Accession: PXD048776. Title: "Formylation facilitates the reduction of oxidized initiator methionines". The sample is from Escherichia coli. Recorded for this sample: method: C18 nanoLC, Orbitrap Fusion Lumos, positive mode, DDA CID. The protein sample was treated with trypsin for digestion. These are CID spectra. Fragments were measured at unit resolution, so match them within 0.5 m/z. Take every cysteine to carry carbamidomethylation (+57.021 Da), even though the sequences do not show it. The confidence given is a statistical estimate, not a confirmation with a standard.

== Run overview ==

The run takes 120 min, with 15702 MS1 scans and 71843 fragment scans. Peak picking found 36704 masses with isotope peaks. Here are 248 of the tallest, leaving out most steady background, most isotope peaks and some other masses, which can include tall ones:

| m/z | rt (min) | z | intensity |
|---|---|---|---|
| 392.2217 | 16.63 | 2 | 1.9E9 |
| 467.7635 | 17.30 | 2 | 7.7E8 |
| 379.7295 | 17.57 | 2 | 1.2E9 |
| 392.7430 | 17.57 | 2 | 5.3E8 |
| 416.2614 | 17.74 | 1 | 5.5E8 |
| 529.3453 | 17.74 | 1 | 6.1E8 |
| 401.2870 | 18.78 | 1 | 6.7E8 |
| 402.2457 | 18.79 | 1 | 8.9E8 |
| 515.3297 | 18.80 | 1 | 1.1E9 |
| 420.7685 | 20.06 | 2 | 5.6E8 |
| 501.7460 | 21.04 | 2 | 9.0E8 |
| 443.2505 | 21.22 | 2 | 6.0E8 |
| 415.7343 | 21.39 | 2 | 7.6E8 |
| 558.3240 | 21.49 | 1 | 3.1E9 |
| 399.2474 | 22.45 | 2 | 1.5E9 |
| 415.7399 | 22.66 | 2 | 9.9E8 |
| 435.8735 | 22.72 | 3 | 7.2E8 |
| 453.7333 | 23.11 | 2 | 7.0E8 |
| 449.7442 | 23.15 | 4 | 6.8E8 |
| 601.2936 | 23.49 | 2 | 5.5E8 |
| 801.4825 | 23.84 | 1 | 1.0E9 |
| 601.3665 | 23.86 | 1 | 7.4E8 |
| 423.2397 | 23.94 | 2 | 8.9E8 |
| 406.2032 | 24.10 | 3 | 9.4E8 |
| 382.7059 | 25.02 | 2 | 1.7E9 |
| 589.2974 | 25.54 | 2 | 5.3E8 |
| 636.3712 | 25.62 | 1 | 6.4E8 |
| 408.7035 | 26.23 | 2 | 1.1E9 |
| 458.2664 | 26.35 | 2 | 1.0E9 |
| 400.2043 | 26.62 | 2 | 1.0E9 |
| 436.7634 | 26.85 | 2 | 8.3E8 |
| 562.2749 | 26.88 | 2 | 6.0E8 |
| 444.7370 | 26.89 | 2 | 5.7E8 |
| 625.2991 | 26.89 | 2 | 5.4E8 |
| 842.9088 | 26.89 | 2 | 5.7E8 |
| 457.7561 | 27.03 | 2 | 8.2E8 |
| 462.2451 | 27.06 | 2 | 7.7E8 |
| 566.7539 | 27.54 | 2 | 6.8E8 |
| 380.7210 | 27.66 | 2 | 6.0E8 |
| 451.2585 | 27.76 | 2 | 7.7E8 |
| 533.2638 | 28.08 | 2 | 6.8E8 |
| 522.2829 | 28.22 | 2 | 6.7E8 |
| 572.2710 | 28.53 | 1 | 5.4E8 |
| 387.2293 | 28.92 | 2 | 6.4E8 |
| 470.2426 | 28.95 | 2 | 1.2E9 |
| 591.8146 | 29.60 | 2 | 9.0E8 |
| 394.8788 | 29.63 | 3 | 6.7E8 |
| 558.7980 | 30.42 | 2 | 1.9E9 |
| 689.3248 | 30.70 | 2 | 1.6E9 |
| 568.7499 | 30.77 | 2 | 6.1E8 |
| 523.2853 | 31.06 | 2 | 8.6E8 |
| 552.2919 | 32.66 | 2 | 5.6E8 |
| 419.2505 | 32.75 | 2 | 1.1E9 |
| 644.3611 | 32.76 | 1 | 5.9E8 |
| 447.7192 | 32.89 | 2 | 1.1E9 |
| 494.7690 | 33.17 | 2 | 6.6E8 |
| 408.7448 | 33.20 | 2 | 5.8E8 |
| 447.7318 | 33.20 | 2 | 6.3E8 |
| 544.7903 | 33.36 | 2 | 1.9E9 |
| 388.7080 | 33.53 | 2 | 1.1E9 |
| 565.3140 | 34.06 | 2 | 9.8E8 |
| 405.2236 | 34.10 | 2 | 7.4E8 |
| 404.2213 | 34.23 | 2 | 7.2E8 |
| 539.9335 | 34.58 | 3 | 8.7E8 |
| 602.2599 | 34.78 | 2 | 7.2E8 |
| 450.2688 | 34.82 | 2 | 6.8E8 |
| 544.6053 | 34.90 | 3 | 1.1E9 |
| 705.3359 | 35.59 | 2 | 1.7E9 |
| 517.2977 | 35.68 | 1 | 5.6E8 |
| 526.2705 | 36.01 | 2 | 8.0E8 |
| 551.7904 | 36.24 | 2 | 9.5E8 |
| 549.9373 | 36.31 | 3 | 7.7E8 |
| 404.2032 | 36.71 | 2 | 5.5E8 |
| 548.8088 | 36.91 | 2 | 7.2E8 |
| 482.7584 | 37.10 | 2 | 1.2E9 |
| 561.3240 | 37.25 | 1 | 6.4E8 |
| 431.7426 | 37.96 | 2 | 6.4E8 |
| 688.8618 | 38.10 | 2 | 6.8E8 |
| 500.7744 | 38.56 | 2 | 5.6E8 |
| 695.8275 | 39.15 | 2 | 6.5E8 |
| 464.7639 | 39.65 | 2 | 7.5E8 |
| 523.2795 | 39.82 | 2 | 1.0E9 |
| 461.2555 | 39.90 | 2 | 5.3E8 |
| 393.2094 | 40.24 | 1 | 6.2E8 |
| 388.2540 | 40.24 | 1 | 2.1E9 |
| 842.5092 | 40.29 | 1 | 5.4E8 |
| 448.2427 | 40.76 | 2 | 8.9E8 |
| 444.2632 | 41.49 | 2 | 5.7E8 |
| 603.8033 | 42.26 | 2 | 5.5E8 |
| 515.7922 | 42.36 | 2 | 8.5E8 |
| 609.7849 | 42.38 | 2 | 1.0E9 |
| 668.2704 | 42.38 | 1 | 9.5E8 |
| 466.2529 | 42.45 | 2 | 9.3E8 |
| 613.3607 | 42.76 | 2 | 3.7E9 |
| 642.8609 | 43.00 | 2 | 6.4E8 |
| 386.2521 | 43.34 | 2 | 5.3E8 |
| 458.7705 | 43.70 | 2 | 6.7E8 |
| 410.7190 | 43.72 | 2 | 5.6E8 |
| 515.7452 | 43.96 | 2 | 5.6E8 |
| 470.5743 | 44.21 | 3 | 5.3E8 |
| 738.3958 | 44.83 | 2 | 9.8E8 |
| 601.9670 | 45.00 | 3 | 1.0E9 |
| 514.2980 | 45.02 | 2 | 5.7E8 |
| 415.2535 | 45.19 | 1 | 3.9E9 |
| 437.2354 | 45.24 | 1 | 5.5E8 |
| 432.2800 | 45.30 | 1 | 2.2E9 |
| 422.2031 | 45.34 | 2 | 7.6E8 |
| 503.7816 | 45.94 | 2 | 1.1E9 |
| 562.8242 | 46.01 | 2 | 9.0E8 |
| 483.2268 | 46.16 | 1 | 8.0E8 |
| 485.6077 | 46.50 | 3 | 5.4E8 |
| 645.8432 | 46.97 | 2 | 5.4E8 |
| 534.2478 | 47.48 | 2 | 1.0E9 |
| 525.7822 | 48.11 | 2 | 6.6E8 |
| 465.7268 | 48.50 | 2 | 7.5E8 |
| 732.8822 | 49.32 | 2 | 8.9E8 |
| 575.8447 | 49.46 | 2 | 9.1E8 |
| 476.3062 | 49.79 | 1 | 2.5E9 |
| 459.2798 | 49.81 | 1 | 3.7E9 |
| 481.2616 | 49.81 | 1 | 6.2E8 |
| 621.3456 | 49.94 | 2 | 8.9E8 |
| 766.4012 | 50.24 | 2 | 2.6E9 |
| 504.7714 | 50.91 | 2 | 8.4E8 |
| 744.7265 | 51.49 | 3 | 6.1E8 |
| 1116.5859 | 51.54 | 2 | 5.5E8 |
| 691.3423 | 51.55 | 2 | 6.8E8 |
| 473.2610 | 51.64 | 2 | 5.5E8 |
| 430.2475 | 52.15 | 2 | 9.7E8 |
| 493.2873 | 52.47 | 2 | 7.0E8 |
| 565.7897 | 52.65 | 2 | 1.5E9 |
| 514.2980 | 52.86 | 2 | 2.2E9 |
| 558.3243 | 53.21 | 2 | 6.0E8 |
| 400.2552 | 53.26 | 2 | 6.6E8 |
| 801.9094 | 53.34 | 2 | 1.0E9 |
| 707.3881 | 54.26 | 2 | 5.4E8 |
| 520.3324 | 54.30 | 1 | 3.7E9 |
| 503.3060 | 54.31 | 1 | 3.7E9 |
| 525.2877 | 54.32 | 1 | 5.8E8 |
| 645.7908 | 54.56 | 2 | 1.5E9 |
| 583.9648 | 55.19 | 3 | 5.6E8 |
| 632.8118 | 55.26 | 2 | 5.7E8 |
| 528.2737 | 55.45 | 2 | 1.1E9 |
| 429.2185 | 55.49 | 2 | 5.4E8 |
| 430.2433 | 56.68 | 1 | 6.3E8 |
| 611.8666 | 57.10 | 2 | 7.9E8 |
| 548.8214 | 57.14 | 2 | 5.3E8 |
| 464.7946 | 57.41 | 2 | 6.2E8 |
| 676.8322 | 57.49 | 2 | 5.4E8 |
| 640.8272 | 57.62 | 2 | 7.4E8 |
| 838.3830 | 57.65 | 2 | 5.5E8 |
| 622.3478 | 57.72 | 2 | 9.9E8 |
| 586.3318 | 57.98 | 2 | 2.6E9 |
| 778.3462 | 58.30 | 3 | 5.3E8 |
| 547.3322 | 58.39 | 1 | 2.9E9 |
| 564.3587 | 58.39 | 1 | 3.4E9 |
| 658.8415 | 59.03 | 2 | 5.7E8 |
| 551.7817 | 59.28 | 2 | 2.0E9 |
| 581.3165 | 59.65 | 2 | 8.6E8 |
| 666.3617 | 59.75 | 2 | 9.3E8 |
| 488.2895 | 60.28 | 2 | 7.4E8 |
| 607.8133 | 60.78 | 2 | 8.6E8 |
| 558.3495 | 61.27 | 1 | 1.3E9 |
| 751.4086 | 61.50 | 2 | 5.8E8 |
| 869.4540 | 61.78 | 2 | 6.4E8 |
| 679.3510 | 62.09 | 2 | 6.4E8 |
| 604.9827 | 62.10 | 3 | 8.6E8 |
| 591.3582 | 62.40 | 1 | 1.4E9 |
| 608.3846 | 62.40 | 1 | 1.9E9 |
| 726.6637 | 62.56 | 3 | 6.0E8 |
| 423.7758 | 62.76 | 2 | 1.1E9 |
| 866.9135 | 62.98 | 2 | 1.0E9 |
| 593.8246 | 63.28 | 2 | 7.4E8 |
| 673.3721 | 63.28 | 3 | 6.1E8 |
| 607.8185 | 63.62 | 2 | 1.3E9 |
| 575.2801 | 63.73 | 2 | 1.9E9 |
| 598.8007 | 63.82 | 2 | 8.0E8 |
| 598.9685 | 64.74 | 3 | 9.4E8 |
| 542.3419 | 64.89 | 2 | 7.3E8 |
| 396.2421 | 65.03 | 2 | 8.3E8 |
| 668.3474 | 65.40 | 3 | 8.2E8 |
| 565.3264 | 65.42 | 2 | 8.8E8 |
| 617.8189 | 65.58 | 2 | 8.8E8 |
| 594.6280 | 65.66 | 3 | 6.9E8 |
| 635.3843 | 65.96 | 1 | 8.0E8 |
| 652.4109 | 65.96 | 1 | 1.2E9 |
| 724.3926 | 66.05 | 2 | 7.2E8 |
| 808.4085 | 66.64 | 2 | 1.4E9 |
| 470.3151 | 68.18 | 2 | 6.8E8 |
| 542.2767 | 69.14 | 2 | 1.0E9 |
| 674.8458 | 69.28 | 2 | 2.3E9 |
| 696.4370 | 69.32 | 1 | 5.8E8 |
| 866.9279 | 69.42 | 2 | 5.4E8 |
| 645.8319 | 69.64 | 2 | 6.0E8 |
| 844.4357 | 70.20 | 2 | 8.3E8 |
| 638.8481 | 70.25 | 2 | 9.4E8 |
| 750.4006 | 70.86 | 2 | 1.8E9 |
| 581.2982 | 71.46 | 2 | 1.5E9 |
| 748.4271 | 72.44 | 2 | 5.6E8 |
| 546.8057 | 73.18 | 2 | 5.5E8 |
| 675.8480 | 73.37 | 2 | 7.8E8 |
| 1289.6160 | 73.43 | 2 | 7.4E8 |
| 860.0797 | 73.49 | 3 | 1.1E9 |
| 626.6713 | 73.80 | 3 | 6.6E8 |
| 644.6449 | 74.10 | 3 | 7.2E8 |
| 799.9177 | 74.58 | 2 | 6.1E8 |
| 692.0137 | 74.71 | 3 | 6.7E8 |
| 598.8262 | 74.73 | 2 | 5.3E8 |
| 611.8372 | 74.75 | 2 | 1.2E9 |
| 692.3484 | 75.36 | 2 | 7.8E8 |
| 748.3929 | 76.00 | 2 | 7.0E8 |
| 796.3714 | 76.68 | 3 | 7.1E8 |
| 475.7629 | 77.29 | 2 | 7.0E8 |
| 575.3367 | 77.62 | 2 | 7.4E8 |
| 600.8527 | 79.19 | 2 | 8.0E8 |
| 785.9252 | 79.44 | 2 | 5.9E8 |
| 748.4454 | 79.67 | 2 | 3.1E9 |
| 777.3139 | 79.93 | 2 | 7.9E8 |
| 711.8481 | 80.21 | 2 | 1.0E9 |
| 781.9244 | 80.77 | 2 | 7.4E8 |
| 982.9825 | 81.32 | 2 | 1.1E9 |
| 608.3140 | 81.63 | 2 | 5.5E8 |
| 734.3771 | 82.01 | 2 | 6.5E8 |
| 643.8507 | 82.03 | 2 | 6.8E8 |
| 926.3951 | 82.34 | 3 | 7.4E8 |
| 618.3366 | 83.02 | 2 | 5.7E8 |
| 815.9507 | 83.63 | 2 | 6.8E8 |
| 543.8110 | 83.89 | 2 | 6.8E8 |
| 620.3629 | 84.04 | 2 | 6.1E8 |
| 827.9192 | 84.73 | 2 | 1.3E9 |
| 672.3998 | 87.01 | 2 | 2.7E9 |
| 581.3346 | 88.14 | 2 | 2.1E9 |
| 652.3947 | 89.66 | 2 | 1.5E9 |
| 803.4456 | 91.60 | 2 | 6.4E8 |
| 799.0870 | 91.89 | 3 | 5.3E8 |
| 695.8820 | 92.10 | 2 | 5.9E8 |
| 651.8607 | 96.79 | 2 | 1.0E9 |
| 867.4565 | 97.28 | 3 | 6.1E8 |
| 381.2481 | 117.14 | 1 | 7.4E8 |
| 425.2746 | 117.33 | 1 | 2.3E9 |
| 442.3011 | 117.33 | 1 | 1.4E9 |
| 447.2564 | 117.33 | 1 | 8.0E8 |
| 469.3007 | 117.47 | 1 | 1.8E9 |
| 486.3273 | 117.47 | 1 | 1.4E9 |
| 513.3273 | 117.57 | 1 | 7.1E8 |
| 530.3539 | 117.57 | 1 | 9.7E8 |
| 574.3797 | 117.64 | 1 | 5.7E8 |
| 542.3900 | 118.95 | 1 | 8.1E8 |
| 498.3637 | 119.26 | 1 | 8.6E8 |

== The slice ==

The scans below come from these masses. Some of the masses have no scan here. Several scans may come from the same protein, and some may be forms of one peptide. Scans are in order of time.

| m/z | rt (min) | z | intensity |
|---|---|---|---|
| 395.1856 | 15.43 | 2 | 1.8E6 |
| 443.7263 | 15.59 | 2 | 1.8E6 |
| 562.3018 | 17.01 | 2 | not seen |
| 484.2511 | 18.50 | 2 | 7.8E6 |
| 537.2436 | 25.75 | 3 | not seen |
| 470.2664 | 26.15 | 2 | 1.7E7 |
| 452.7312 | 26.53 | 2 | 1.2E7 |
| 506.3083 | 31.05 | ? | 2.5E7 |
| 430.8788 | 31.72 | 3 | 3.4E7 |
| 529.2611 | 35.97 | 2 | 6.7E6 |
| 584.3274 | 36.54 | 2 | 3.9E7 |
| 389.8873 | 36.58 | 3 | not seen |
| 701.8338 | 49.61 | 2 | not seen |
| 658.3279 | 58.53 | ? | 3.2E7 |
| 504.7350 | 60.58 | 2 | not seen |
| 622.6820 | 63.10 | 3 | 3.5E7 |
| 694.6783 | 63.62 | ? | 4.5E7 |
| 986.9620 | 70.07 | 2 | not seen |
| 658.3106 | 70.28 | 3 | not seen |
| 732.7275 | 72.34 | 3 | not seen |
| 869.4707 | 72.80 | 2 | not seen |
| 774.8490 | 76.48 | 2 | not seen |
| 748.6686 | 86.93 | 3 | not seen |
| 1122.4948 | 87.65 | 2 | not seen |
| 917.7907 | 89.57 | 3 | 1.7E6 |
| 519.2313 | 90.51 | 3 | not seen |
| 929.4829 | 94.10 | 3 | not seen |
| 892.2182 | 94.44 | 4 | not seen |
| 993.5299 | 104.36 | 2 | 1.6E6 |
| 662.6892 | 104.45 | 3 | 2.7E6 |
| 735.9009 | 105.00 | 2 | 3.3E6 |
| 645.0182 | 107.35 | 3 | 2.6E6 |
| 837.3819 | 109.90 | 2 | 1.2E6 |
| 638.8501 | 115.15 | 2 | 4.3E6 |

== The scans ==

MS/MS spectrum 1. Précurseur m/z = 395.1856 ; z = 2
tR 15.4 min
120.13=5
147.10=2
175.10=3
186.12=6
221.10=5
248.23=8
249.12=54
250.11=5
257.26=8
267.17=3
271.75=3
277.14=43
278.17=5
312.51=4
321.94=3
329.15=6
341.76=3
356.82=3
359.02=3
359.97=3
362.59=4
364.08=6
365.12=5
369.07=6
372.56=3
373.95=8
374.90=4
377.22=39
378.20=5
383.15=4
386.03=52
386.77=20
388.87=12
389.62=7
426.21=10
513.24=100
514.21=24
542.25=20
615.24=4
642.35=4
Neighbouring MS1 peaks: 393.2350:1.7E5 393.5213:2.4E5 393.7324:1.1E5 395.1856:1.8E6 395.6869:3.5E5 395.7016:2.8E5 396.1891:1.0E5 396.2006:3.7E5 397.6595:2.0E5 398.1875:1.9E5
Rank 1: FESGGHR 0.99
Source protein: Peptide chain release factor 1 (prfA, P0A7I2)
Explained peaks: 175.10 y1, 249.12 a2, 257.26 y5(2+), 277.14 b2, 364.08 b3, 369.07 y3, 386.03 prec-H2O(2+), 426.21 y4, 513.24 y5, 514.21 y5 iso1, 615.24 b6, 642.35 y6

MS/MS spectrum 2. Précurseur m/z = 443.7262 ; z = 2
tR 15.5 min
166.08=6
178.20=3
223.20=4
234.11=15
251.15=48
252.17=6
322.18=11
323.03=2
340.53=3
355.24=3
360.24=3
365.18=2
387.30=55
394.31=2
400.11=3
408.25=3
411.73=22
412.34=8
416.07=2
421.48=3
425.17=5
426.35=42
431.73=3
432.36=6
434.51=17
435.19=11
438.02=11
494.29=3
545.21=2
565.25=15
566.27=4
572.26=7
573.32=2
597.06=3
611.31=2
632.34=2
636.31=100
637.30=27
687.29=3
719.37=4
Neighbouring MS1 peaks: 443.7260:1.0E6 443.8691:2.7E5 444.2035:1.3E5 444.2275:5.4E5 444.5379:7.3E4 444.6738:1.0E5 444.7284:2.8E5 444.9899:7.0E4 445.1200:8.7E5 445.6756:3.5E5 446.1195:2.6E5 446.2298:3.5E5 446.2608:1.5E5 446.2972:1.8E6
Rank 1: IHAAEM[Oxidation]AK 0.99
Source protein: Peptide chain release factor 1 (prfA, P0A7I2)
Explained peaks: 223.20 a2, 234.11 b2-NH3, 251.15 b2, 322.18 b3, 365.18 y3, 387.30 y7(2+), 434.51 prec-H2O(2+), 565.25 y5, 566.27 y5 iso1, 636.31 y6, 637.30 y6 iso1

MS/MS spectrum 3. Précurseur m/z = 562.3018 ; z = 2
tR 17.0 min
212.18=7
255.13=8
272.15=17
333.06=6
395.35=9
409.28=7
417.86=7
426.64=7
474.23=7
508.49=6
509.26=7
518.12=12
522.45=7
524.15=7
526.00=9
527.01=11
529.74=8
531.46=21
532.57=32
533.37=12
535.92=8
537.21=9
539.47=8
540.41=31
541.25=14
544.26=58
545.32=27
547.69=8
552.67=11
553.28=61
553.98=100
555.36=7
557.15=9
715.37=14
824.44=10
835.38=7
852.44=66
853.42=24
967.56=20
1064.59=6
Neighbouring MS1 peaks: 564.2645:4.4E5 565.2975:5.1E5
Rank 1: RDTTLQHPR 0.99
Source protein: Formate dehydrogenase-O major subunit (fdoG, P32176)
Explained peaks: 255.13 b2-NH3 or y2-NH3, 272.15 b2 or y2, 409.28 y3, 474.23 b4, 537.21 y4, 553.28 prec-H2O(2+), 715.37 b6, 824.44 a7, 852.44 y7, 853.42 y7 iso1, 967.56 y8

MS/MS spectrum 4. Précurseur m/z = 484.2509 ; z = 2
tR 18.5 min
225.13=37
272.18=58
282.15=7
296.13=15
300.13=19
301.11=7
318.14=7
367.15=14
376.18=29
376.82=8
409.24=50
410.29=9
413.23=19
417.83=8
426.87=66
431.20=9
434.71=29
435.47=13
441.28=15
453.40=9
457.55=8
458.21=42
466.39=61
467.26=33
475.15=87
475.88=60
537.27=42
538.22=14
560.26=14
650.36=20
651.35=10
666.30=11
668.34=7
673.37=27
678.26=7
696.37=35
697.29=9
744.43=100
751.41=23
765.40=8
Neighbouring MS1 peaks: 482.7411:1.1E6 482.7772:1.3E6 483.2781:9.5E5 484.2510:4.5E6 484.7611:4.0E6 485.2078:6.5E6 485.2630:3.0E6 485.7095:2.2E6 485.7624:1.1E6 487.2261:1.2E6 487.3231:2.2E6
Relative to scan 3, this peptide measures about 156.10 Da lighter. Shared peaks include that scan's y3 and y4. Moved by the same mass: scan 3's b4 to 318.14 (b3 here).
Rank 1: DTTLQHPR 0.99
Source protein: Formate dehydrogenase-O major subunit (fdoG, P32176)
Explained peaks: 272.18 y2, 300.13 b3-H2O, 318.14 b3, 376.18 y6(2+), 409.24 y3, 410.29 y3 iso1, 413.23 b4-H2O, 426.87 y7(2+), 431.20 b4, 475.15 prec-H2O(2+), 537.27 y4, 538.22 y4 iso1, 650.36 y5, 651.35 y5 iso1, 668.34 a6, 678.26 b6-H2O, 696.37 b6, 697.29 b6 iso1, 751.41 y6, 765.40 a7

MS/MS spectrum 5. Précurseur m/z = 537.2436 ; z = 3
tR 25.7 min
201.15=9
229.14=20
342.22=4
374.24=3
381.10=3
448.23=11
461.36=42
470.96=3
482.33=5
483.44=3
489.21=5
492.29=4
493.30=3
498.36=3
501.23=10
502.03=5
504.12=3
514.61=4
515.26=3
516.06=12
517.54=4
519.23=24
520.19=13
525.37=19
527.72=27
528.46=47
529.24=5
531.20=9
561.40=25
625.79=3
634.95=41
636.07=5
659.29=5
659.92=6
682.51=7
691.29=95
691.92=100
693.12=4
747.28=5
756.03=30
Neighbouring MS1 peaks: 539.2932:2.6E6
Rank 1: VEIM[Oxidation]SASEGEHGGYK 0.99
Source protein: Peptide chain release factor 1 (prfA, P0A7I2)
Explained peaks: 201.15 a2, 229.14 b2, 342.22 b3, 374.24 y7(2+), 482.33 y9(2+), 489.21 b4, 525.37 b10(2+), 531.20 prec-H2O(3+), 561.40 y5 or y11(2+), 634.95 y12(2+), 691.29 y13(2+), 756.03 y14(2+)

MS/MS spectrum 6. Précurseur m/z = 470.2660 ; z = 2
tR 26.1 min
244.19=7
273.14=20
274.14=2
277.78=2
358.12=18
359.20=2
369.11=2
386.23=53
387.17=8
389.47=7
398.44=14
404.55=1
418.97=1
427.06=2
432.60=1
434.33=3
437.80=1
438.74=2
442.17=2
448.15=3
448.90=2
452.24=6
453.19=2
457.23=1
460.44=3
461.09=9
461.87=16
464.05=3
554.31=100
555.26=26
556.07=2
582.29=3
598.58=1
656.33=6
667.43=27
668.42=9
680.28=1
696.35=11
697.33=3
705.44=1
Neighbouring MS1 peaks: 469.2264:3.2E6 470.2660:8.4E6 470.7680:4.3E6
Rank 1: SGQIPVNPK 0.99
Source protein: 2-iminobutanoate/2-iminopropanoate deaminase (ridA, P0AF93)
Explained peaks: 244.19 y2, 273.14 b3, 277.78 y5(2+), 358.12 y3, 359.20 y3 iso1, 386.23 b4, 387.17 b4 iso1, 398.44 y7(2+), 461.09 prec-H2O(2+), 554.31 y5, 555.26 y5 iso1, 582.29 b6, 667.43 y6, 668.42 y6 iso1, 696.35 b7, 697.33 b7 iso1

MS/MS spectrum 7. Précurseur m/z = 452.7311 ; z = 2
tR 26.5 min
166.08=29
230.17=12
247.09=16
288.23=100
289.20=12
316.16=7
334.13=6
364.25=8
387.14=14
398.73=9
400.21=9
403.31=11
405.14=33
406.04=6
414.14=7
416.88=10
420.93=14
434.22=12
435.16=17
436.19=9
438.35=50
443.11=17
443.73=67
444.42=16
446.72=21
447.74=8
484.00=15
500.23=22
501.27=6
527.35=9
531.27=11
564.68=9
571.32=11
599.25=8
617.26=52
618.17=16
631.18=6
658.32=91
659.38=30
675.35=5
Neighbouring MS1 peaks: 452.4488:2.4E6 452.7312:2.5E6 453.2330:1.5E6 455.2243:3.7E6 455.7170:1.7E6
Rank 1: VM[Oxidation]SAPDIR 0.99
Source protein: Probable GTP-binding protein EngB (engB, Q8X8H0)
Explained peaks: 247.09 b2, 288.23 y2, 316.16 b3-H2O, 334.13 b3, 387.14 b4-H2O, 403.31 y3 or y7(2+), 405.14 b4, 406.04 b4 iso1, 443.73 prec-H2O(2+), 500.23 y4, 501.27 y4 iso1, 571.32 y5, 599.25 b6-H2O, 617.26 b6, 618.17 b6 iso1, 658.32 y6, 659.38 y6 iso1

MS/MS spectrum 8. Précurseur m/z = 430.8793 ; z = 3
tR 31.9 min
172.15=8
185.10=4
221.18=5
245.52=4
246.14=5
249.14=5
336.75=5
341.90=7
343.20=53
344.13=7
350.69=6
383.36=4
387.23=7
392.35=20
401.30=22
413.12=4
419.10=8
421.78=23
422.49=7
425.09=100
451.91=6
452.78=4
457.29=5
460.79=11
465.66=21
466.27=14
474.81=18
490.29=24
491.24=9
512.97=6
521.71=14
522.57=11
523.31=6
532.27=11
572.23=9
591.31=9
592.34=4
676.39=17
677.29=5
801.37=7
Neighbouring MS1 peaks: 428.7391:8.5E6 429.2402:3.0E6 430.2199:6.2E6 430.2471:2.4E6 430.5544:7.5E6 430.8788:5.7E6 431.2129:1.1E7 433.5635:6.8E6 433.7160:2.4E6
Rank 1: FTEHNATFPAR 0.99
Source protein: 2-iminobutanoate/2-iminopropanoate deaminase (ridA, P0AF93)
Explained peaks: 172.15 y3(2+), 221.18 a2, 246.14 y2, 249.14 b2, 343.20 y3, 350.69 b6(2+), 392.35 b7-H2O(2+), 401.30 b7(2+), 425.09 prec-H2O(3+), 457.29 y8(2+), 465.66 b8-H2O(2+), 474.81 b8(2+), 490.29 y4, 491.24 y4 iso1, 521.71 y9(2+), 523.31 b9(2+), 572.23 y10(2+), 591.31 y5, 592.34 y5 iso1, 801.37 b7

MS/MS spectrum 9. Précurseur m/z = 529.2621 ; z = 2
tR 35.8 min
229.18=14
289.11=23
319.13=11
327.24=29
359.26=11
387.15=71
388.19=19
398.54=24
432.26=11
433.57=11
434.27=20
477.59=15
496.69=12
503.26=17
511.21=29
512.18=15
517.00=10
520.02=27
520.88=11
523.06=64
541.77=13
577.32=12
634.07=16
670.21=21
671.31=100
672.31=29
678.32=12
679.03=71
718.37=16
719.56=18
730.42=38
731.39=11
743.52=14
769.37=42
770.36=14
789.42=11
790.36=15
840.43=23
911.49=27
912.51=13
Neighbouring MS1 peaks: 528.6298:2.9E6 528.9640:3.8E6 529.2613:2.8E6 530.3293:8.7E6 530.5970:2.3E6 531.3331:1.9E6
Rank 1: TGEVPADVAAQ 0.99
Source protein: 2-iminobutanoate/2-iminopropanoate deaminase (ridA, P0AF93)
Explained peaks: 289.11 y3, 359.26 a4, 387.15 b4, 388.19 y4, 503.26 y5, 670.21 b7, 671.31 y7, 672.31 y7 iso1, 769.37 b8, 770.36 y8, 840.43 b9, 911.49 b10, 912.51 b10 iso1

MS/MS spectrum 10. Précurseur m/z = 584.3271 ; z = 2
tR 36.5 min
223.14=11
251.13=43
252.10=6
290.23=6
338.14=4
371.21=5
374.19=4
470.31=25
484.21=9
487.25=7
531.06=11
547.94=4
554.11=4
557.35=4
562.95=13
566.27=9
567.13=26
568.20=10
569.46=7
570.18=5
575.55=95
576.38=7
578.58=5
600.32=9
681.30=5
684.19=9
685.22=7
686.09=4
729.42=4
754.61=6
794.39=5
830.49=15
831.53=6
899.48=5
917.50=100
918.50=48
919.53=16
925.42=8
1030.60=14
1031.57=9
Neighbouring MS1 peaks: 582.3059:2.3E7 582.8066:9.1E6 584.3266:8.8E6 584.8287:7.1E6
Rank 1: HLSTEIIQAR 0.99
Source protein: Polyamine aminopropyltransferase (speE, P66834)
Explained peaks: 223.14 a2, 251.13 b2, 338.14 b3, 374.19 y3, 470.31 y4-NH3, 487.25 y4, 575.55 prec-H2O(2+), 600.32 y5, 681.30 b6, 729.42 y6, 794.39 b7, 830.49 y7, 831.53 y7 iso1, 899.48 y8-H2O, 917.50 y8, 918.50 y8 iso1, 1030.60 y9, 1031.57 y9 iso1

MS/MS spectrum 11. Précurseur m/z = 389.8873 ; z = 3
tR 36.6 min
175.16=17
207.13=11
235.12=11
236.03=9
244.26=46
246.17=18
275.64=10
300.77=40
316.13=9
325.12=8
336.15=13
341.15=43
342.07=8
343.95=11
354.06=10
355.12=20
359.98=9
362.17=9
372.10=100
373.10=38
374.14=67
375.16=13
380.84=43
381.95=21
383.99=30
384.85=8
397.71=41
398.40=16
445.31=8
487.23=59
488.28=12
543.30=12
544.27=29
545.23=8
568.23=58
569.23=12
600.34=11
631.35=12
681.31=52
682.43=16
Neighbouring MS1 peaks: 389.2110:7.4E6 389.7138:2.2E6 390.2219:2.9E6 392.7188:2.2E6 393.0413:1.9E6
The same neutral mass as scan 10, in a different charge state and at about the same time. The peaks in common include scan 10's b6, y3, y4 and y5.
Rank 1: HLSTEIIQAR 0.99
Source protein: Polyamine aminopropyltransferase (speE, P66834)
Explained peaks: 175.16 y1, 244.26 y4(2+), 246.17 y2, 275.64 b5-H2O(2+), 300.77 y5(2+), 341.15 b6(2+), 374.14 y3, 375.16 y3 iso1, 383.99 prec-H2O(3+), 397.71 b7(2+), 487.23 y4, 488.28 y4 iso1, 568.23 b5, 569.23 b5 iso1, 600.34 y5, 681.31 b6, 682.43 b6 iso1

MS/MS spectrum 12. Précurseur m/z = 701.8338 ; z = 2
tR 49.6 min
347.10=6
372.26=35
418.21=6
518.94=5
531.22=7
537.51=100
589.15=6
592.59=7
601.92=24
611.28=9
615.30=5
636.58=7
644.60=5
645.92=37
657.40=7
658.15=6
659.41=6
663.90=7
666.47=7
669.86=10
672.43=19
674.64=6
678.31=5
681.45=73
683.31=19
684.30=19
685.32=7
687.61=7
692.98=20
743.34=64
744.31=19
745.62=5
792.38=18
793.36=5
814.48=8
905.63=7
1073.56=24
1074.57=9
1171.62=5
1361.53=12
Rank 1: AEEPALNM[Oxidation]LADGR 0.99
Source protein: Dipeptide transport ATP-binding protein DppD (dppD, P0AAG1)
Explained peaks: 347.10 y3, 418.21 y4, 531.22 y5, 537.51 y10(2+), 601.92 y11(2+), 611.28 b6, 657.40 y12-H2O(2+), 666.47 y12(2+), 678.31 y6, 692.98 prec-H2O(2+), 792.38 y7, 793.36 y7 iso1, 1073.56 y10, 1074.57 y10 iso1, 1171.62 b11

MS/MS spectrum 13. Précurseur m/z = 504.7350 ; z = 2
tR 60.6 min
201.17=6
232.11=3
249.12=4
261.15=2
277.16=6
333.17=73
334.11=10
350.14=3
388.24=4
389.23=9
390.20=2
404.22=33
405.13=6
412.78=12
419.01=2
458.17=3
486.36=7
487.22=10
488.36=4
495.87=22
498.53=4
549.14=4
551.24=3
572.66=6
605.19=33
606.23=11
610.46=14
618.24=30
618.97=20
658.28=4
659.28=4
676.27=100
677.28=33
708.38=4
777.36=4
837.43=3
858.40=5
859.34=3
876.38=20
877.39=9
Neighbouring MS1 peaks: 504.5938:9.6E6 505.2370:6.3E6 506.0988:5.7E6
Rank 1: DLNDFATVN 0.99
Source protein: 2-iminobutanoate/2-iminopropanoate deaminase (ridA, P0AF93)
Explained peaks: 201.17 a2, 232.11 y2, 333.17 y3, 404.22 y4, 405.13 y4 iso1, 458.17 b4, 495.87 prec-H2O(2+), 551.24 y5, 605.19 b5, 606.23 b5 iso1, 658.28 b6-H2O, 676.27 b6, 677.28 b6 iso1, 777.36 b7, 858.40 b8-H2O, 876.38 b8, 877.39 b8 iso1

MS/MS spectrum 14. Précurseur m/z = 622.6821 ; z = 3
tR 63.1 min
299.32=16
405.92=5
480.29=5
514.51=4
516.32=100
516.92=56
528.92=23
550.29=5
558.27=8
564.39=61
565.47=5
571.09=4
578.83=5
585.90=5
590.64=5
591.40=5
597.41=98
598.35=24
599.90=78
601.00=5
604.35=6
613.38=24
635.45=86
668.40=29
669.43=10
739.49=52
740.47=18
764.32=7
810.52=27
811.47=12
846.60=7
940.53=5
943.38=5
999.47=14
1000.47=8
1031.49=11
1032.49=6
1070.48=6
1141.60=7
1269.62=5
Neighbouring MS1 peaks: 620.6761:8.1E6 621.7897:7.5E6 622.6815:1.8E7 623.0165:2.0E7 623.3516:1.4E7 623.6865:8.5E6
Rank 1: KAEIDEEQLAAAPVIIR 0.90
Source protein: Arginine--tRNA ligase (argS, Q8XCH2)
Explained peaks: 299.32 y5(2+), 405.92 y8(2+), 528.92 b9(2+), 564.39 b10(2+), 597.41 y5, 598.35 y5 iso1, 599.90 b11(2+), 635.45 b12(2+), 668.40 y6, 669.43 y6 iso1, 739.49 y7, 740.47 y7 iso1, 810.52 y8, 811.47 y8 iso1, 846.60 b16(2+), 943.38 b8, 1269.62 b12

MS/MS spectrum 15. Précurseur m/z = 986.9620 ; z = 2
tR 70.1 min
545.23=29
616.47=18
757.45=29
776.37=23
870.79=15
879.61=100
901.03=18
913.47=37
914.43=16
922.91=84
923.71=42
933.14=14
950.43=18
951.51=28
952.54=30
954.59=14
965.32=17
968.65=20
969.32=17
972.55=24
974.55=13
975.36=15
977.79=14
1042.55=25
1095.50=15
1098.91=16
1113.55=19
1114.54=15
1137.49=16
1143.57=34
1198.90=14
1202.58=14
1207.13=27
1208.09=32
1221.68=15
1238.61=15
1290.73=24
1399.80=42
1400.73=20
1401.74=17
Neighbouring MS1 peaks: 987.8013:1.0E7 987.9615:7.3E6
Rank 1: ATYEAFFTEHNATFPAR 0.90
Source protein: 2-iminobutanoate/2-iminopropanoate deaminase (ridA, P0AF93)
Explained peaks: 776.37 y7, 901.03 y15(2+), 913.47 y8, 914.43 y8 iso1, 951.51 y16(2+), 977.79 prec-H2O(2+), 1042.55 y9, 1143.57 y10, 1290.73 y11

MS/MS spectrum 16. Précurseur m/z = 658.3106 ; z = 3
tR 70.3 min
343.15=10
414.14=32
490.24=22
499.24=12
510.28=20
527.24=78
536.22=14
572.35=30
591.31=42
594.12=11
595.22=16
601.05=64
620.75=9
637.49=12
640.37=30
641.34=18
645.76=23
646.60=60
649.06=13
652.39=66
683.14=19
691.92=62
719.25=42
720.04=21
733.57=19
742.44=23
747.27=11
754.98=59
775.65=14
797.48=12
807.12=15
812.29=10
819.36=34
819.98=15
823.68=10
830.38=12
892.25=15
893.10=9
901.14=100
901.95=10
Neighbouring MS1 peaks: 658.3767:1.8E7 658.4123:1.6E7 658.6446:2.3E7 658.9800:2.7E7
Against scan 8, this peptide measures about 682.29 Da heavier. Recurring here: that scan's y3, y4, y5 and y10(2+). Shifted by that mass, divided by the ion's charge: scan 8's b6(2+) to 691.92 (b12(2+) here), b7(2+) to 742.44 (b13(2+) here).
Rank 1: ATYEAFFTEHNATFPAR 0.99
Source protein: 2-iminobutanoate/2-iminopropanoate deaminase (ridA, P0AF93)
Explained peaks: 343.15 y3, 490.24 y4, 536.22 b5, 572.35 y10(2+), 591.31 y5, 601.05 y15(3+), 645.76 y11(2+), 652.39 prec-H2O(3+), 691.92 b12(2+), 719.25 y12(2+), 742.44 b13(2+), 754.98 y13(2+), 812.29 b7-H2O, 819.36 y14(2+), 830.38 b7, 901.14 y15(2+)

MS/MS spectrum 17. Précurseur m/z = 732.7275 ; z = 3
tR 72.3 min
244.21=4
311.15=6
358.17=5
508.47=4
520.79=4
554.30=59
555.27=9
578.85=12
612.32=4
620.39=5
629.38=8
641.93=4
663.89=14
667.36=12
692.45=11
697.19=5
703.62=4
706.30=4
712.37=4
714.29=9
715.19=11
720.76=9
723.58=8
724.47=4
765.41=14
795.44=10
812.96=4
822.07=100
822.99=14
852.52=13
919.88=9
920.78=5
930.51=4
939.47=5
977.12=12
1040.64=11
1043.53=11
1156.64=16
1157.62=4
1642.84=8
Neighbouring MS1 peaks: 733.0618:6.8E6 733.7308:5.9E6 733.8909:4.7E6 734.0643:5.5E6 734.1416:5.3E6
Compared with scan 6, this peptide measures about 1256.64 Da heavier. Recurring here: scan 6's y2, y3, y5 and y6. Moved by the same mass: scan 6's b4 to 1642.84 (b16 here).
Rank 1: VQGVDLGNM[Oxidation]IITSGQIPVNPK 0.99
Source protein: 2-iminobutanoate/2-iminopropanoate deaminase (ridA, P0AF93)
Explained peaks: 244.21 y2, 358.17 y3, 520.79 y10(2+), 554.30 y5, 555.27 y5 iso1, 578.85 b11(2+), 612.32 b6, 620.39 b12-H2O(2+), 629.38 b12(2+), 663.89 b13-H2O(2+), 667.36 y6, 692.45 b14-H2O(2+), 765.41 b8-H2O or b15(2+), 795.44 y7, 812.96 b16-H2O(2+), 822.07 b16(2+), 852.52 y8, 919.88 b18(2+), 930.51 b9, 939.47 y9, 977.12 b19(2+), 1040.64 y10, 1043.53 b10, 1156.64 b11, 1157.62 b11 iso1, 1642.84 b16

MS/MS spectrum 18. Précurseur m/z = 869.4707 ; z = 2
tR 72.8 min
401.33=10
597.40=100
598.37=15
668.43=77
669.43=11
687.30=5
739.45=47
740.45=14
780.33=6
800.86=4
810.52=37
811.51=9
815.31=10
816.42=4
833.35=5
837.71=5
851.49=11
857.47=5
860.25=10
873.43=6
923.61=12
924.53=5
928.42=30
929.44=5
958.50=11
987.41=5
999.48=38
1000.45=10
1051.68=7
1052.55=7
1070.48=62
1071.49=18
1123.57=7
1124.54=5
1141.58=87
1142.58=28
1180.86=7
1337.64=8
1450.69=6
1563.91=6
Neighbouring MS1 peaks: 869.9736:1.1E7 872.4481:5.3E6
Compared with scan 14, the neutral mass is about 128.10 Da lighter. Shared peaks include scan 14's y5, y6, y7 and y8. Moved by the same mass: that scan's b8 to 815.31 (b7 here), b12 to 1141.58 (b11 here).
Rank 1: AEIDEEQLAAAPVIIR 0.99
Source protein: Arginine--tRNA ligase (argS, Q8XCH2)
Explained peaks: 401.33 y3, 597.40 y5, 598.37 y5 iso1, 668.43 y6, 669.43 y6 iso1, 687.30 b6, 739.45 y7, 740.45 y7 iso1, 810.52 y8, 811.51 y8 iso1, 815.31 b7, 816.42 b7 iso1, 860.25 prec-H2O(2+), 923.61 y9, 924.53 y9 iso1, 928.42 b8, 929.44 b8 iso1, 999.48 b9, 1000.45 b9 iso1, 1051.68 y10, 1070.48 b10, 1071.49 b10 iso1, 1123.57 b11-H2O, 1141.58 b11, 1142.58 b11 iso1, 1180.86 y11, 1337.64 b13, 1450.69 b14, 1563.91 b15

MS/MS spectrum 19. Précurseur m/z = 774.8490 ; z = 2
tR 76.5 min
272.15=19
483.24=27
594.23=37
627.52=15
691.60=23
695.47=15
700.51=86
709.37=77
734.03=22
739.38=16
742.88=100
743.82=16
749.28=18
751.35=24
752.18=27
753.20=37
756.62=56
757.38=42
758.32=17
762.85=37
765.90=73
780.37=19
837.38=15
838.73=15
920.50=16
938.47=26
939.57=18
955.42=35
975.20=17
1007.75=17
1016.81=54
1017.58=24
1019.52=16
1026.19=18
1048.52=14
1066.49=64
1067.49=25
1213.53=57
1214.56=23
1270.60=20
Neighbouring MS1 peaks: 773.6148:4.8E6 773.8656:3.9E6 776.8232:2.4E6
Rank 1: ANHVGDWGTQFGM[Oxidation]L 0.99
Source protein: Arginine--tRNA ligase (argS, Q8XCH2)
Explained peaks: 483.24 y4, 594.23 b6, 709.37 b13(2+), 739.38 y13(2+), 751.35 y7-H2O, 765.90 prec-H2O(2+), 780.37 b7, 837.38 b8, 920.50 b9-H2O, 938.47 b9, 939.57 b9 iso1, 955.42 y8, 1048.52 b10-H2O, 1066.49 b10, 1067.49 b10 iso1, 1213.53 b11, 1214.56 b11 iso1, 1270.60 b12

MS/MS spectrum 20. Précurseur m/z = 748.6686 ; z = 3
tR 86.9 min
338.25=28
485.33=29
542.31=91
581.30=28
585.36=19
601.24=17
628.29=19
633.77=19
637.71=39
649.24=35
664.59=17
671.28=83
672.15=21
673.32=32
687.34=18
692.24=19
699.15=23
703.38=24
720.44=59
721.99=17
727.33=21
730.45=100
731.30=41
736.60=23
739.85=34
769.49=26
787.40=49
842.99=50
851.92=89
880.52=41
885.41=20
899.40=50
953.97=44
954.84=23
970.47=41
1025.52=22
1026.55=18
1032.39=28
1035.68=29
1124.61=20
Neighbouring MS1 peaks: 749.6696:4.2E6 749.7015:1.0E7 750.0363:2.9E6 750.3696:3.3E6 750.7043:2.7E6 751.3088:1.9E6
Rank 1: QQQENAGEM[Oxidation]ELADLEGFYR 0.99
Source protein: Arginine--tRNA ligase (argS, Q8XCH2)
Explained peaks: 338.25 y2, 485.33 y3, 542.31 y4, 581.30 b10(2+), 628.29 b5, 637.71 b11(2+), 671.28 y5, 672.15 y5 iso1, 673.32 b12(2+), 721.99 b13-H2O(2+), 787.40 b14(2+), 842.99 b15-H2O(2+), 851.92 b15(2+), 880.52 b16(2+), 885.41 b8, 899.40 y7, 953.97 b17(2+), 970.47 y8, 1032.39 b9, 1035.68 b18(2+)

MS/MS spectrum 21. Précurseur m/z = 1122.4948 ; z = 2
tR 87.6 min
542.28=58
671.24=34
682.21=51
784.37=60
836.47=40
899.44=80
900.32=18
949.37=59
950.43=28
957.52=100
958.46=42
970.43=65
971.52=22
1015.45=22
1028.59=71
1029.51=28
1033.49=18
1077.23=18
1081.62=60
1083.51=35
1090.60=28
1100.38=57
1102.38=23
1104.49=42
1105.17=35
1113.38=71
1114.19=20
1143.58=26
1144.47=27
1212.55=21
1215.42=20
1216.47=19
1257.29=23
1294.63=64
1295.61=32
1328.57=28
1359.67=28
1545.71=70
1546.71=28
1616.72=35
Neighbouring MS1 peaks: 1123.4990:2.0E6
Same neutral mass as scan 20, at another charge. The peaks in common include that scan's y4, y5, y7 and y8.
Rank 1: QQQENAGEM[Oxidation]ELADLEGFYR 0.99
Source protein: Arginine--tRNA ligase (argS, Q8XCH2)
Explained peaks: 542.28 y4, 671.24 y5, 682.21 b6-NH3, 784.37 y6, 899.44 y7, 900.32 y7 iso1, 970.43 y8, 971.52 y8 iso1, 1015.45 b9-NH3, 1083.51 y9, 1113.38 prec-H2O(2+), 1144.47 b10-NH3, 1212.55 y10, 1328.57 b12-NH3, 1359.67 y11, 1545.71 y13, 1546.71 y13 iso1, 1616.72 y14

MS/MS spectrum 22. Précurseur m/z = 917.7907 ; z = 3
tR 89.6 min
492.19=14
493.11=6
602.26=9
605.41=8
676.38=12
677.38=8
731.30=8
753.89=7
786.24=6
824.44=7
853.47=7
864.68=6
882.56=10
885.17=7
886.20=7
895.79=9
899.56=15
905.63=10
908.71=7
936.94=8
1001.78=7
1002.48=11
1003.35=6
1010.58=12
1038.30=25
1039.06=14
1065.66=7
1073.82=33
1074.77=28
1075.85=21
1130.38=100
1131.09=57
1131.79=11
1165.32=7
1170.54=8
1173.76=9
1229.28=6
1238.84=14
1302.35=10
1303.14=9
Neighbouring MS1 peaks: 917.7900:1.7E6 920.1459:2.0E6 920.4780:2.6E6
Rank 1: LDM[Oxidation]LIEPIIQEHQADQLAALSEQE selected as M+1 0.90
Source protein: Peptide chain release factor 1 (prfA, P0A7I2)
Explained peaks: 492.19 y4, 493.11 y4 iso1, 602.26 b5, 605.41 y5, 676.38 y6, 731.30 b6, 824.44 b14(2+), 905.63 y16(2+), 936.94 b16-H2O(2+), 1002.48 b17(2+), 1010.58 y18(2+), 1038.30 b18(2+), 1073.82 b19(2+), 1130.38 b20(2+), 1131.09 y20(2+), 1173.76 b21(2+), 1229.28 b22-H2O(2+), 1302.35 b23(2+)

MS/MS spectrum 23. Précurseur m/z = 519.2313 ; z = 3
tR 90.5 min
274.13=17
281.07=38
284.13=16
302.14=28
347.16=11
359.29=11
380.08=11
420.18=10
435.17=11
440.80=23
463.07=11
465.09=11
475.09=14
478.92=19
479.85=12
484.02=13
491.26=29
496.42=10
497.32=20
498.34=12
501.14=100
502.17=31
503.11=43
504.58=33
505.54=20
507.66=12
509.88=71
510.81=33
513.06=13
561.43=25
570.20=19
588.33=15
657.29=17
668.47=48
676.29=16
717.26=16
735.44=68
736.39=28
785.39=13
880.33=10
Rank 1: GYDVLQYFEM[Oxidation]M[Oxidation]K 0.99
Source protein: Formate dehydrogenase-O major subunit (fdoG, P32176)
Explained peaks: 359.29 y5(2+), 420.18 b7(2+), 435.17 b4, 440.80 y6(2+), 504.58 y7(2+), 561.43 y8(2+), 570.20 y4, 668.47 y10(2+), 676.29 b6, 717.26 y5, 880.33 y6

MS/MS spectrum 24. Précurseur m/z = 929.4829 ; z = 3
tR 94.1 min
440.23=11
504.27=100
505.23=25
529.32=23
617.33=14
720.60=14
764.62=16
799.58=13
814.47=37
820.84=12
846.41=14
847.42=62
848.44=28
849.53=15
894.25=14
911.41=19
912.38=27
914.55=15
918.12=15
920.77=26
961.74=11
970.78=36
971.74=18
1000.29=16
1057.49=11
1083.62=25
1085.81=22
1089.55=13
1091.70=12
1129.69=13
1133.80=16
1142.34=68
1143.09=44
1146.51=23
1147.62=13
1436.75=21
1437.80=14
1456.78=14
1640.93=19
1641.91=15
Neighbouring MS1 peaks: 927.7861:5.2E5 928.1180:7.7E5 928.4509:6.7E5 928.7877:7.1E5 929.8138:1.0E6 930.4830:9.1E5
Rank 1: LAQEYEIPLAQTVAIGDGANDLPM[Oxidation]IK 0.90
Source protein: Phosphoserine phosphatase (serB, P0AGB1)
Explained peaks: 504.27 y4, 505.23 y4 iso1, 529.32 b9(2+), 617.33 y5, 764.62 b14(2+), 820.84 b15(2+) or y16-H2O(2+), 846.41 y7, 847.42 b7, 848.44 b7 iso1, 970.78 y19(2+), 1057.49 b9, 1085.81 b21(2+), 1089.55 y10, 1091.70 y21(2+), 1142.34 b22(2+), 1146.51 y11, 1147.62 y11 iso1, 1456.78 b13, 1640.93 b15, 1641.91 b15 iso1

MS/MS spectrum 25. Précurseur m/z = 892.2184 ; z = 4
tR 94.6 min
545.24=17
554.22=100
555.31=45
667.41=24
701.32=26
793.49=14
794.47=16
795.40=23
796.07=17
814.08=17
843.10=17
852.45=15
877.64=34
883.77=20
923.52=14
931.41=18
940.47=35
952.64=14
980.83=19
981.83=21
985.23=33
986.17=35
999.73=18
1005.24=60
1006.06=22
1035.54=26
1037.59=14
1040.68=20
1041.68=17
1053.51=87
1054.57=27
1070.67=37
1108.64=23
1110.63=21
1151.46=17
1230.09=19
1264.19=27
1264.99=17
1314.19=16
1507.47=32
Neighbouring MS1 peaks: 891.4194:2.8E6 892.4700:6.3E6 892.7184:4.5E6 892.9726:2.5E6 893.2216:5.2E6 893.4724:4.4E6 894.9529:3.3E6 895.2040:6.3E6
Compared with scan 17, this peptide measures about 1369.68 Da heavier. Shared peaks include that scan's y5, y6, y7 and y8.
Rank 1: TIATENAPAAIGPYVQGVDLGNM[Oxidation]IITSGQIPVNPK 0.90
Source protein: 2-iminobutanoate/2-iminopropanoate deaminase (ridA, P0AF93)
Explained peaks: 554.22 y5, 555.31 y5 iso1, 667.41 y6, 701.32 b7, 795.40 y7, 852.45 y8, 877.64 b18(2+), 923.52 b10-NH3, 940.47 b10, 985.23 y19(2+), 1035.54 b11-H2O, 1040.68 y10 or y20-NH3(2+), 1053.51 b11, 1054.57 b11 iso1, 1110.63 b12, 1314.19 b26(2+) or y25(2+)

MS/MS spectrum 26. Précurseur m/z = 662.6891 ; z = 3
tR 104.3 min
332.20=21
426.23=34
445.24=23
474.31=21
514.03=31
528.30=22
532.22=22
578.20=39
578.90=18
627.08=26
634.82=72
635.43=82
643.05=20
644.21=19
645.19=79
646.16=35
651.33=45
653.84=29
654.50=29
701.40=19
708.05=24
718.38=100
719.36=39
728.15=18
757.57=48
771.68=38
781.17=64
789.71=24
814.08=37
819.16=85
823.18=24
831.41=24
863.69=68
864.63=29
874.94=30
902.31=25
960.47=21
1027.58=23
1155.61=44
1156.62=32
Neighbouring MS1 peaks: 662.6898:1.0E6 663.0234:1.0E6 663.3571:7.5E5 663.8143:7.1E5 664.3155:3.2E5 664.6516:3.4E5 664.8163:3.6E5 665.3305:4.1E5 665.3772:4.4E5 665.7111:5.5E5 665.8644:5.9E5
Rank 1: AILQPEQFVEIGESLANK 0.90
Source protein: Formate dehydrogenase-O major subunit (fdoG, P32176)
Explained peaks: 332.20 y3, 426.23 b4, 445.24 y4, 514.03 b9(2+), 532.22 y5, 578.20 b10(2+), 634.82 b11(2+), 654.50 b12-H2O(2+), 701.40 y7-NH3, 718.38 y7, 719.36 y7 iso1, 728.15 b13(2+), 771.68 b14(2+), 781.17 y14(2+), 819.16 b15-H2O(2+), 831.41 y8, 863.69 b16(2+), 960.47 y9, 1155.61 b10, 1156.62 b10 iso1

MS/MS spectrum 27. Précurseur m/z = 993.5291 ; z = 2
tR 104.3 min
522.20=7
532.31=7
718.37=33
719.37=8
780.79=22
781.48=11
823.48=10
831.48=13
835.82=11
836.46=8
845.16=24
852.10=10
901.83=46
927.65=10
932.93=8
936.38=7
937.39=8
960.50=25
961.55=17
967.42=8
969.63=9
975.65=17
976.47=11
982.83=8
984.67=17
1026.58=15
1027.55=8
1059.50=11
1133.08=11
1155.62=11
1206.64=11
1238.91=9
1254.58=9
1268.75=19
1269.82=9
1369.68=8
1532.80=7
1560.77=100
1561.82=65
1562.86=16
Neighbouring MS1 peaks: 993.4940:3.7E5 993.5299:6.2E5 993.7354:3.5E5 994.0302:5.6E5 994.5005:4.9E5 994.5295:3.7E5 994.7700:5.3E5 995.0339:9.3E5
Same neutral mass as scan 26, in a different charge state and at about the same time. Shared peaks include scan 26's b10, y5, y7, y8 and y9.
Rank 1: AILQPEQFVEIGESLANK 0.99
Source protein: Formate dehydrogenase-O major subunit (fdoG, P32176)
Explained peaks: 532.31 y5, 718.37 y7, 719.37 y7 iso1, 831.48 y8, 845.16 y15(2+), 901.83 y16(2+), 927.65 b8, 960.50 y9, 961.55 y9 iso1, 984.67 prec-H2O(2+), 1026.58 b9, 1027.55 b9 iso1, 1059.50 y10, 1155.62 b10, 1206.64 y11, 1268.75 b11, 1269.82 b11 iso1, 1560.77 y14, 1561.82 y14 iso1

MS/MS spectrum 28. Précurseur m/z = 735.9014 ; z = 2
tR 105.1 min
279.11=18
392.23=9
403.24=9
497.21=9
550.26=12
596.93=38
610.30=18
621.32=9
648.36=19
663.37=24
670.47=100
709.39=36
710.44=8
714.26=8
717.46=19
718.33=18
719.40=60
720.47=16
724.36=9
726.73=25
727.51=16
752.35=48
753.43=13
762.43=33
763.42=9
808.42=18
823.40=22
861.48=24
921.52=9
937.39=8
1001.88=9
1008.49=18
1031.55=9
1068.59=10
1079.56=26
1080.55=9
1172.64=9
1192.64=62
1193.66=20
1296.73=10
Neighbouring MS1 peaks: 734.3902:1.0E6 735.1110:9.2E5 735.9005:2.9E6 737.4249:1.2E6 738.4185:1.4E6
Rank 1: [Gln->pyro-Glu]-QSLQGLVVLM[Oxidation]DIR 0.99
Source protein: Probable GTP-binding protein EngB (engB, Q8X8H0)
Explained peaks: 403.24 y3, 497.21 b5, 550.26 y4, 610.30 b6, 663.37 y5, 709.39 b7, 710.44 b7 iso1, 726.73 prec-H2O(2+), 762.43 y6, 763.42 y6 iso1, 808.42 b8, 861.48 y7, 921.52 b9, 1031.55 y9, 1068.59 b10, 1296.73 b12

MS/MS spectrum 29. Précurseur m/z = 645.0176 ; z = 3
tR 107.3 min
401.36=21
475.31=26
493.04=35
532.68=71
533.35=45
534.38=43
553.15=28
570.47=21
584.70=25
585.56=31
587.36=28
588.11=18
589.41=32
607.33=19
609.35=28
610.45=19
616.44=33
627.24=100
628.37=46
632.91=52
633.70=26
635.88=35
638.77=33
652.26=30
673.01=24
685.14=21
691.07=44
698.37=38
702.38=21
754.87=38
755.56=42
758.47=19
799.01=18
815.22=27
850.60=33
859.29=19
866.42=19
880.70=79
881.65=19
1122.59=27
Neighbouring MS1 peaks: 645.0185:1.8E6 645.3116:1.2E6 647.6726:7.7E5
Rank 1: [Gln->pyro-Glu]-QLAEQVLTHLDLNGIASK 0.99
Source protein: Arginine--tRNA ligase (argS, Q8XCH2)
Explained peaks: 475.31 y5, 553.15 b5, 570.47 y16(3+), 584.70 y11(2+), 589.41 y6, 607.33 b11-H2O(2+), 616.44 b11(2+), 652.26 b6, 673.01 b12(2+), 691.07 y13(2+), 702.38 y7, 754.87 y14(2+), 758.47 b14(2+), 815.22 b15(2+), 850.60 b16(2+), 866.42 b8

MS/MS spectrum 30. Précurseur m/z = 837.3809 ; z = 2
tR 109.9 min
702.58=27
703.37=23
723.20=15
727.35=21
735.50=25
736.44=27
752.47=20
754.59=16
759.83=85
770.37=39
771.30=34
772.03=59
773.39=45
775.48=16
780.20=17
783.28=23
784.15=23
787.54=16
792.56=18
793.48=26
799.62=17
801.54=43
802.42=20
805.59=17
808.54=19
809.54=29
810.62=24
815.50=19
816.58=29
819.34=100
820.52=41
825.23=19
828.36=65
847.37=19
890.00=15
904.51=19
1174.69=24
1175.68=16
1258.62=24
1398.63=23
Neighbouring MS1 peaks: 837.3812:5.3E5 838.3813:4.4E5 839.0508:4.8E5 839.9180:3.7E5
Rank 1: DNADPSGLGNTLGWAW 0.55 / something else 0.45
Source protein: Formate dehydrogenase-O major subunit (fdoG, P32176), if the peptide is right
Explained peaks: 752.47 b8-H2O, 770.37 b8, 828.36 prec-H2O(2+), 847.37 y7, 904.51 y8, 1258.62 y12, 1398.63 b14

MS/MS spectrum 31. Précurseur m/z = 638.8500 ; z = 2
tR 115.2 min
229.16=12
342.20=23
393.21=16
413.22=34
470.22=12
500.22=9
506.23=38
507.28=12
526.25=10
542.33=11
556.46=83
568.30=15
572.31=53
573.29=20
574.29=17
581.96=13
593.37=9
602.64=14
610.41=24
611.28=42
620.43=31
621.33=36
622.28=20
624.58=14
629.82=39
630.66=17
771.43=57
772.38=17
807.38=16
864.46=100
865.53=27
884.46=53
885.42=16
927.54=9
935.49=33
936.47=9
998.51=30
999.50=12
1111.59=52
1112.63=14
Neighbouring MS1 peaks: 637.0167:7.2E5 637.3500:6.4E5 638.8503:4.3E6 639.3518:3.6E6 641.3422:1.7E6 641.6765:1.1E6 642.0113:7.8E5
Rank 1: VEIAGPGFINIF 0.99
Source protein: Arginine--tRNA ligase (argS, Q8XCH2)
Explained peaks: 229.16 b2, 342.20 b3, 393.21 y3, 413.22 b4, 470.22 b5, 506.23 y4, 507.28 y4 iso1, 629.82 prec-H2O(2+), 771.43 b8, 772.38 b8 iso1, 807.38 y7, 864.46 y8, 865.53 y8 iso1, 884.46 b9, 885.42 b9 iso1, 935.49 y9, 936.47 y9 iso1, 998.51 b10, 999.50 b10 iso1, 1111.59 b11, 1112.63 b11 iso1

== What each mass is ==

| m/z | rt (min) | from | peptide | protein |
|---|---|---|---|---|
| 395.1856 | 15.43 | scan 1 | FESGGHR | prfA |
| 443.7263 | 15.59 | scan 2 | IHAAEM[Oxidation]AK | prfA |
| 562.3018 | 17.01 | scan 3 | RDTTLQHPR | fdoG |
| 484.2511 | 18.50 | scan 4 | DTTLQHPR | fdoG |
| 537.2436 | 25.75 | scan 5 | VEIM[Oxidation]SASEGEHGGYK | prfA |
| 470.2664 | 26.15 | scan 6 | SGQIPVNPK | ridA |
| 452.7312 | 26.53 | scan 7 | VM[Oxidation]SAPDIR | engB |
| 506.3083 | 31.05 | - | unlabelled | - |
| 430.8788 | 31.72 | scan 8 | FTEHNATFPAR | ridA |
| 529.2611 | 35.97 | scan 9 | TGEVPADVAAQ | ridA |
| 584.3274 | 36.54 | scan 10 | HLSTEIIQAR | speE |
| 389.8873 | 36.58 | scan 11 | HLSTEIIQAR | speE |
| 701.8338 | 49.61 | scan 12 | AEEPALNM[Oxidation]LADGR | dppD |
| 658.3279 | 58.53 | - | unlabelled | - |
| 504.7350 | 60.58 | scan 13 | DLNDFATVN | ridA |
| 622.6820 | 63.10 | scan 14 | KAEIDEEQLAAAPVIIR | argS |
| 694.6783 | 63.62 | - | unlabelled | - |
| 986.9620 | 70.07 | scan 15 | ATYEAFFTEHNATFPAR | ridA |
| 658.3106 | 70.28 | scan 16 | ATYEAFFTEHNATFPAR | ridA |
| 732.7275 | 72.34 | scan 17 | VQGVDLGNM[Oxidation]IITSGQIPVNPK | ridA |
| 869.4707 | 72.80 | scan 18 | AEIDEEQLAAAPVIIR | argS |
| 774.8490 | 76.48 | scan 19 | ANHVGDWGTQFGM[Oxidation]L | argS |
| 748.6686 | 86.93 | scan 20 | QQQENAGEM[Oxidation]ELADLEGFYR | argS |
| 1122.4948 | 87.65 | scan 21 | QQQENAGEM[Oxidation]ELADLEGFYR | argS |
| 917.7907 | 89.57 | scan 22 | LDM[Oxidation]LIEPIIQEHQADQLAALSEQE selected as M+1 | prfA |
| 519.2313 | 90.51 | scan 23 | GYDVLQYFEM[Oxidation]M[Oxidation]K | fdoG |
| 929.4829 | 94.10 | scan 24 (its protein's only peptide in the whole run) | LAQEYEIPLAQTVAIGDGANDLPM[Oxidation]IK | serB (rests on one peptide) |
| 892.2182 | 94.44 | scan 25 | TIATENAPAAIGPYVQGVDLGNM[Oxidation]IITSGQIPVNPK | ridA |
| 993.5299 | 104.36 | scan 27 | AILQPEQFVEIGESLANK | fdoG |
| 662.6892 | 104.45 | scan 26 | AILQPEQFVEIGESLANK | fdoG |
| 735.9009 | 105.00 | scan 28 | [Gln->pyro-Glu]-QSLQGLVVLM[Oxidation]DIR | engB |
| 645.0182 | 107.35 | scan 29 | [Gln->pyro-Glu]-QLAEQVLTHLDLNGIASK | argS |
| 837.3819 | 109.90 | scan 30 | DNADPSGLGNTLGWAW (uncertain) | fdoG, if the peptide is right |
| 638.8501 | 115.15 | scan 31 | VEIAGPGFINIF | argS |

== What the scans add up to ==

- Scans 1, 2, 5 and 22: 4 peptides of Peptide chain release factor 1 (prfA, P0A7I2). These scans cover residues 146-160, 177-183, 278-285 and 337-360 of its 360 residues.
- Scans 3, 4, 23, 26 and 27: 4 peptides of Formate dehydrogenase-O major subunit (fdoG, P32176). These scans cover residues 350-358, 534-545 and 913-930 of its 1016 residues. Scan 30 may belong here too.
- Scans 6, 8, 9, 13, 15, 16, 17 and 25: 7 peptides of 2-iminobutanoate/2-iminopropanoate deaminase (ridA, P0AF93). These scans cover residues 4-49 and 80-105 of its 128 residues.
- Scans 7 and 28: 2 peptides of Probable GTP-binding protein EngB (engB, Q8X8H0). These scans cover residues 12-19 and 107-119 of its 210 residues.
- Scans 14, 18, 19, 20, 21, 29 and 31: 6 peptides of Arginine--tRNA ligase (argS, Q8XCH2). These scans cover residues 57-86, 156-169, 176-194 and 473-489 of its 577 residues.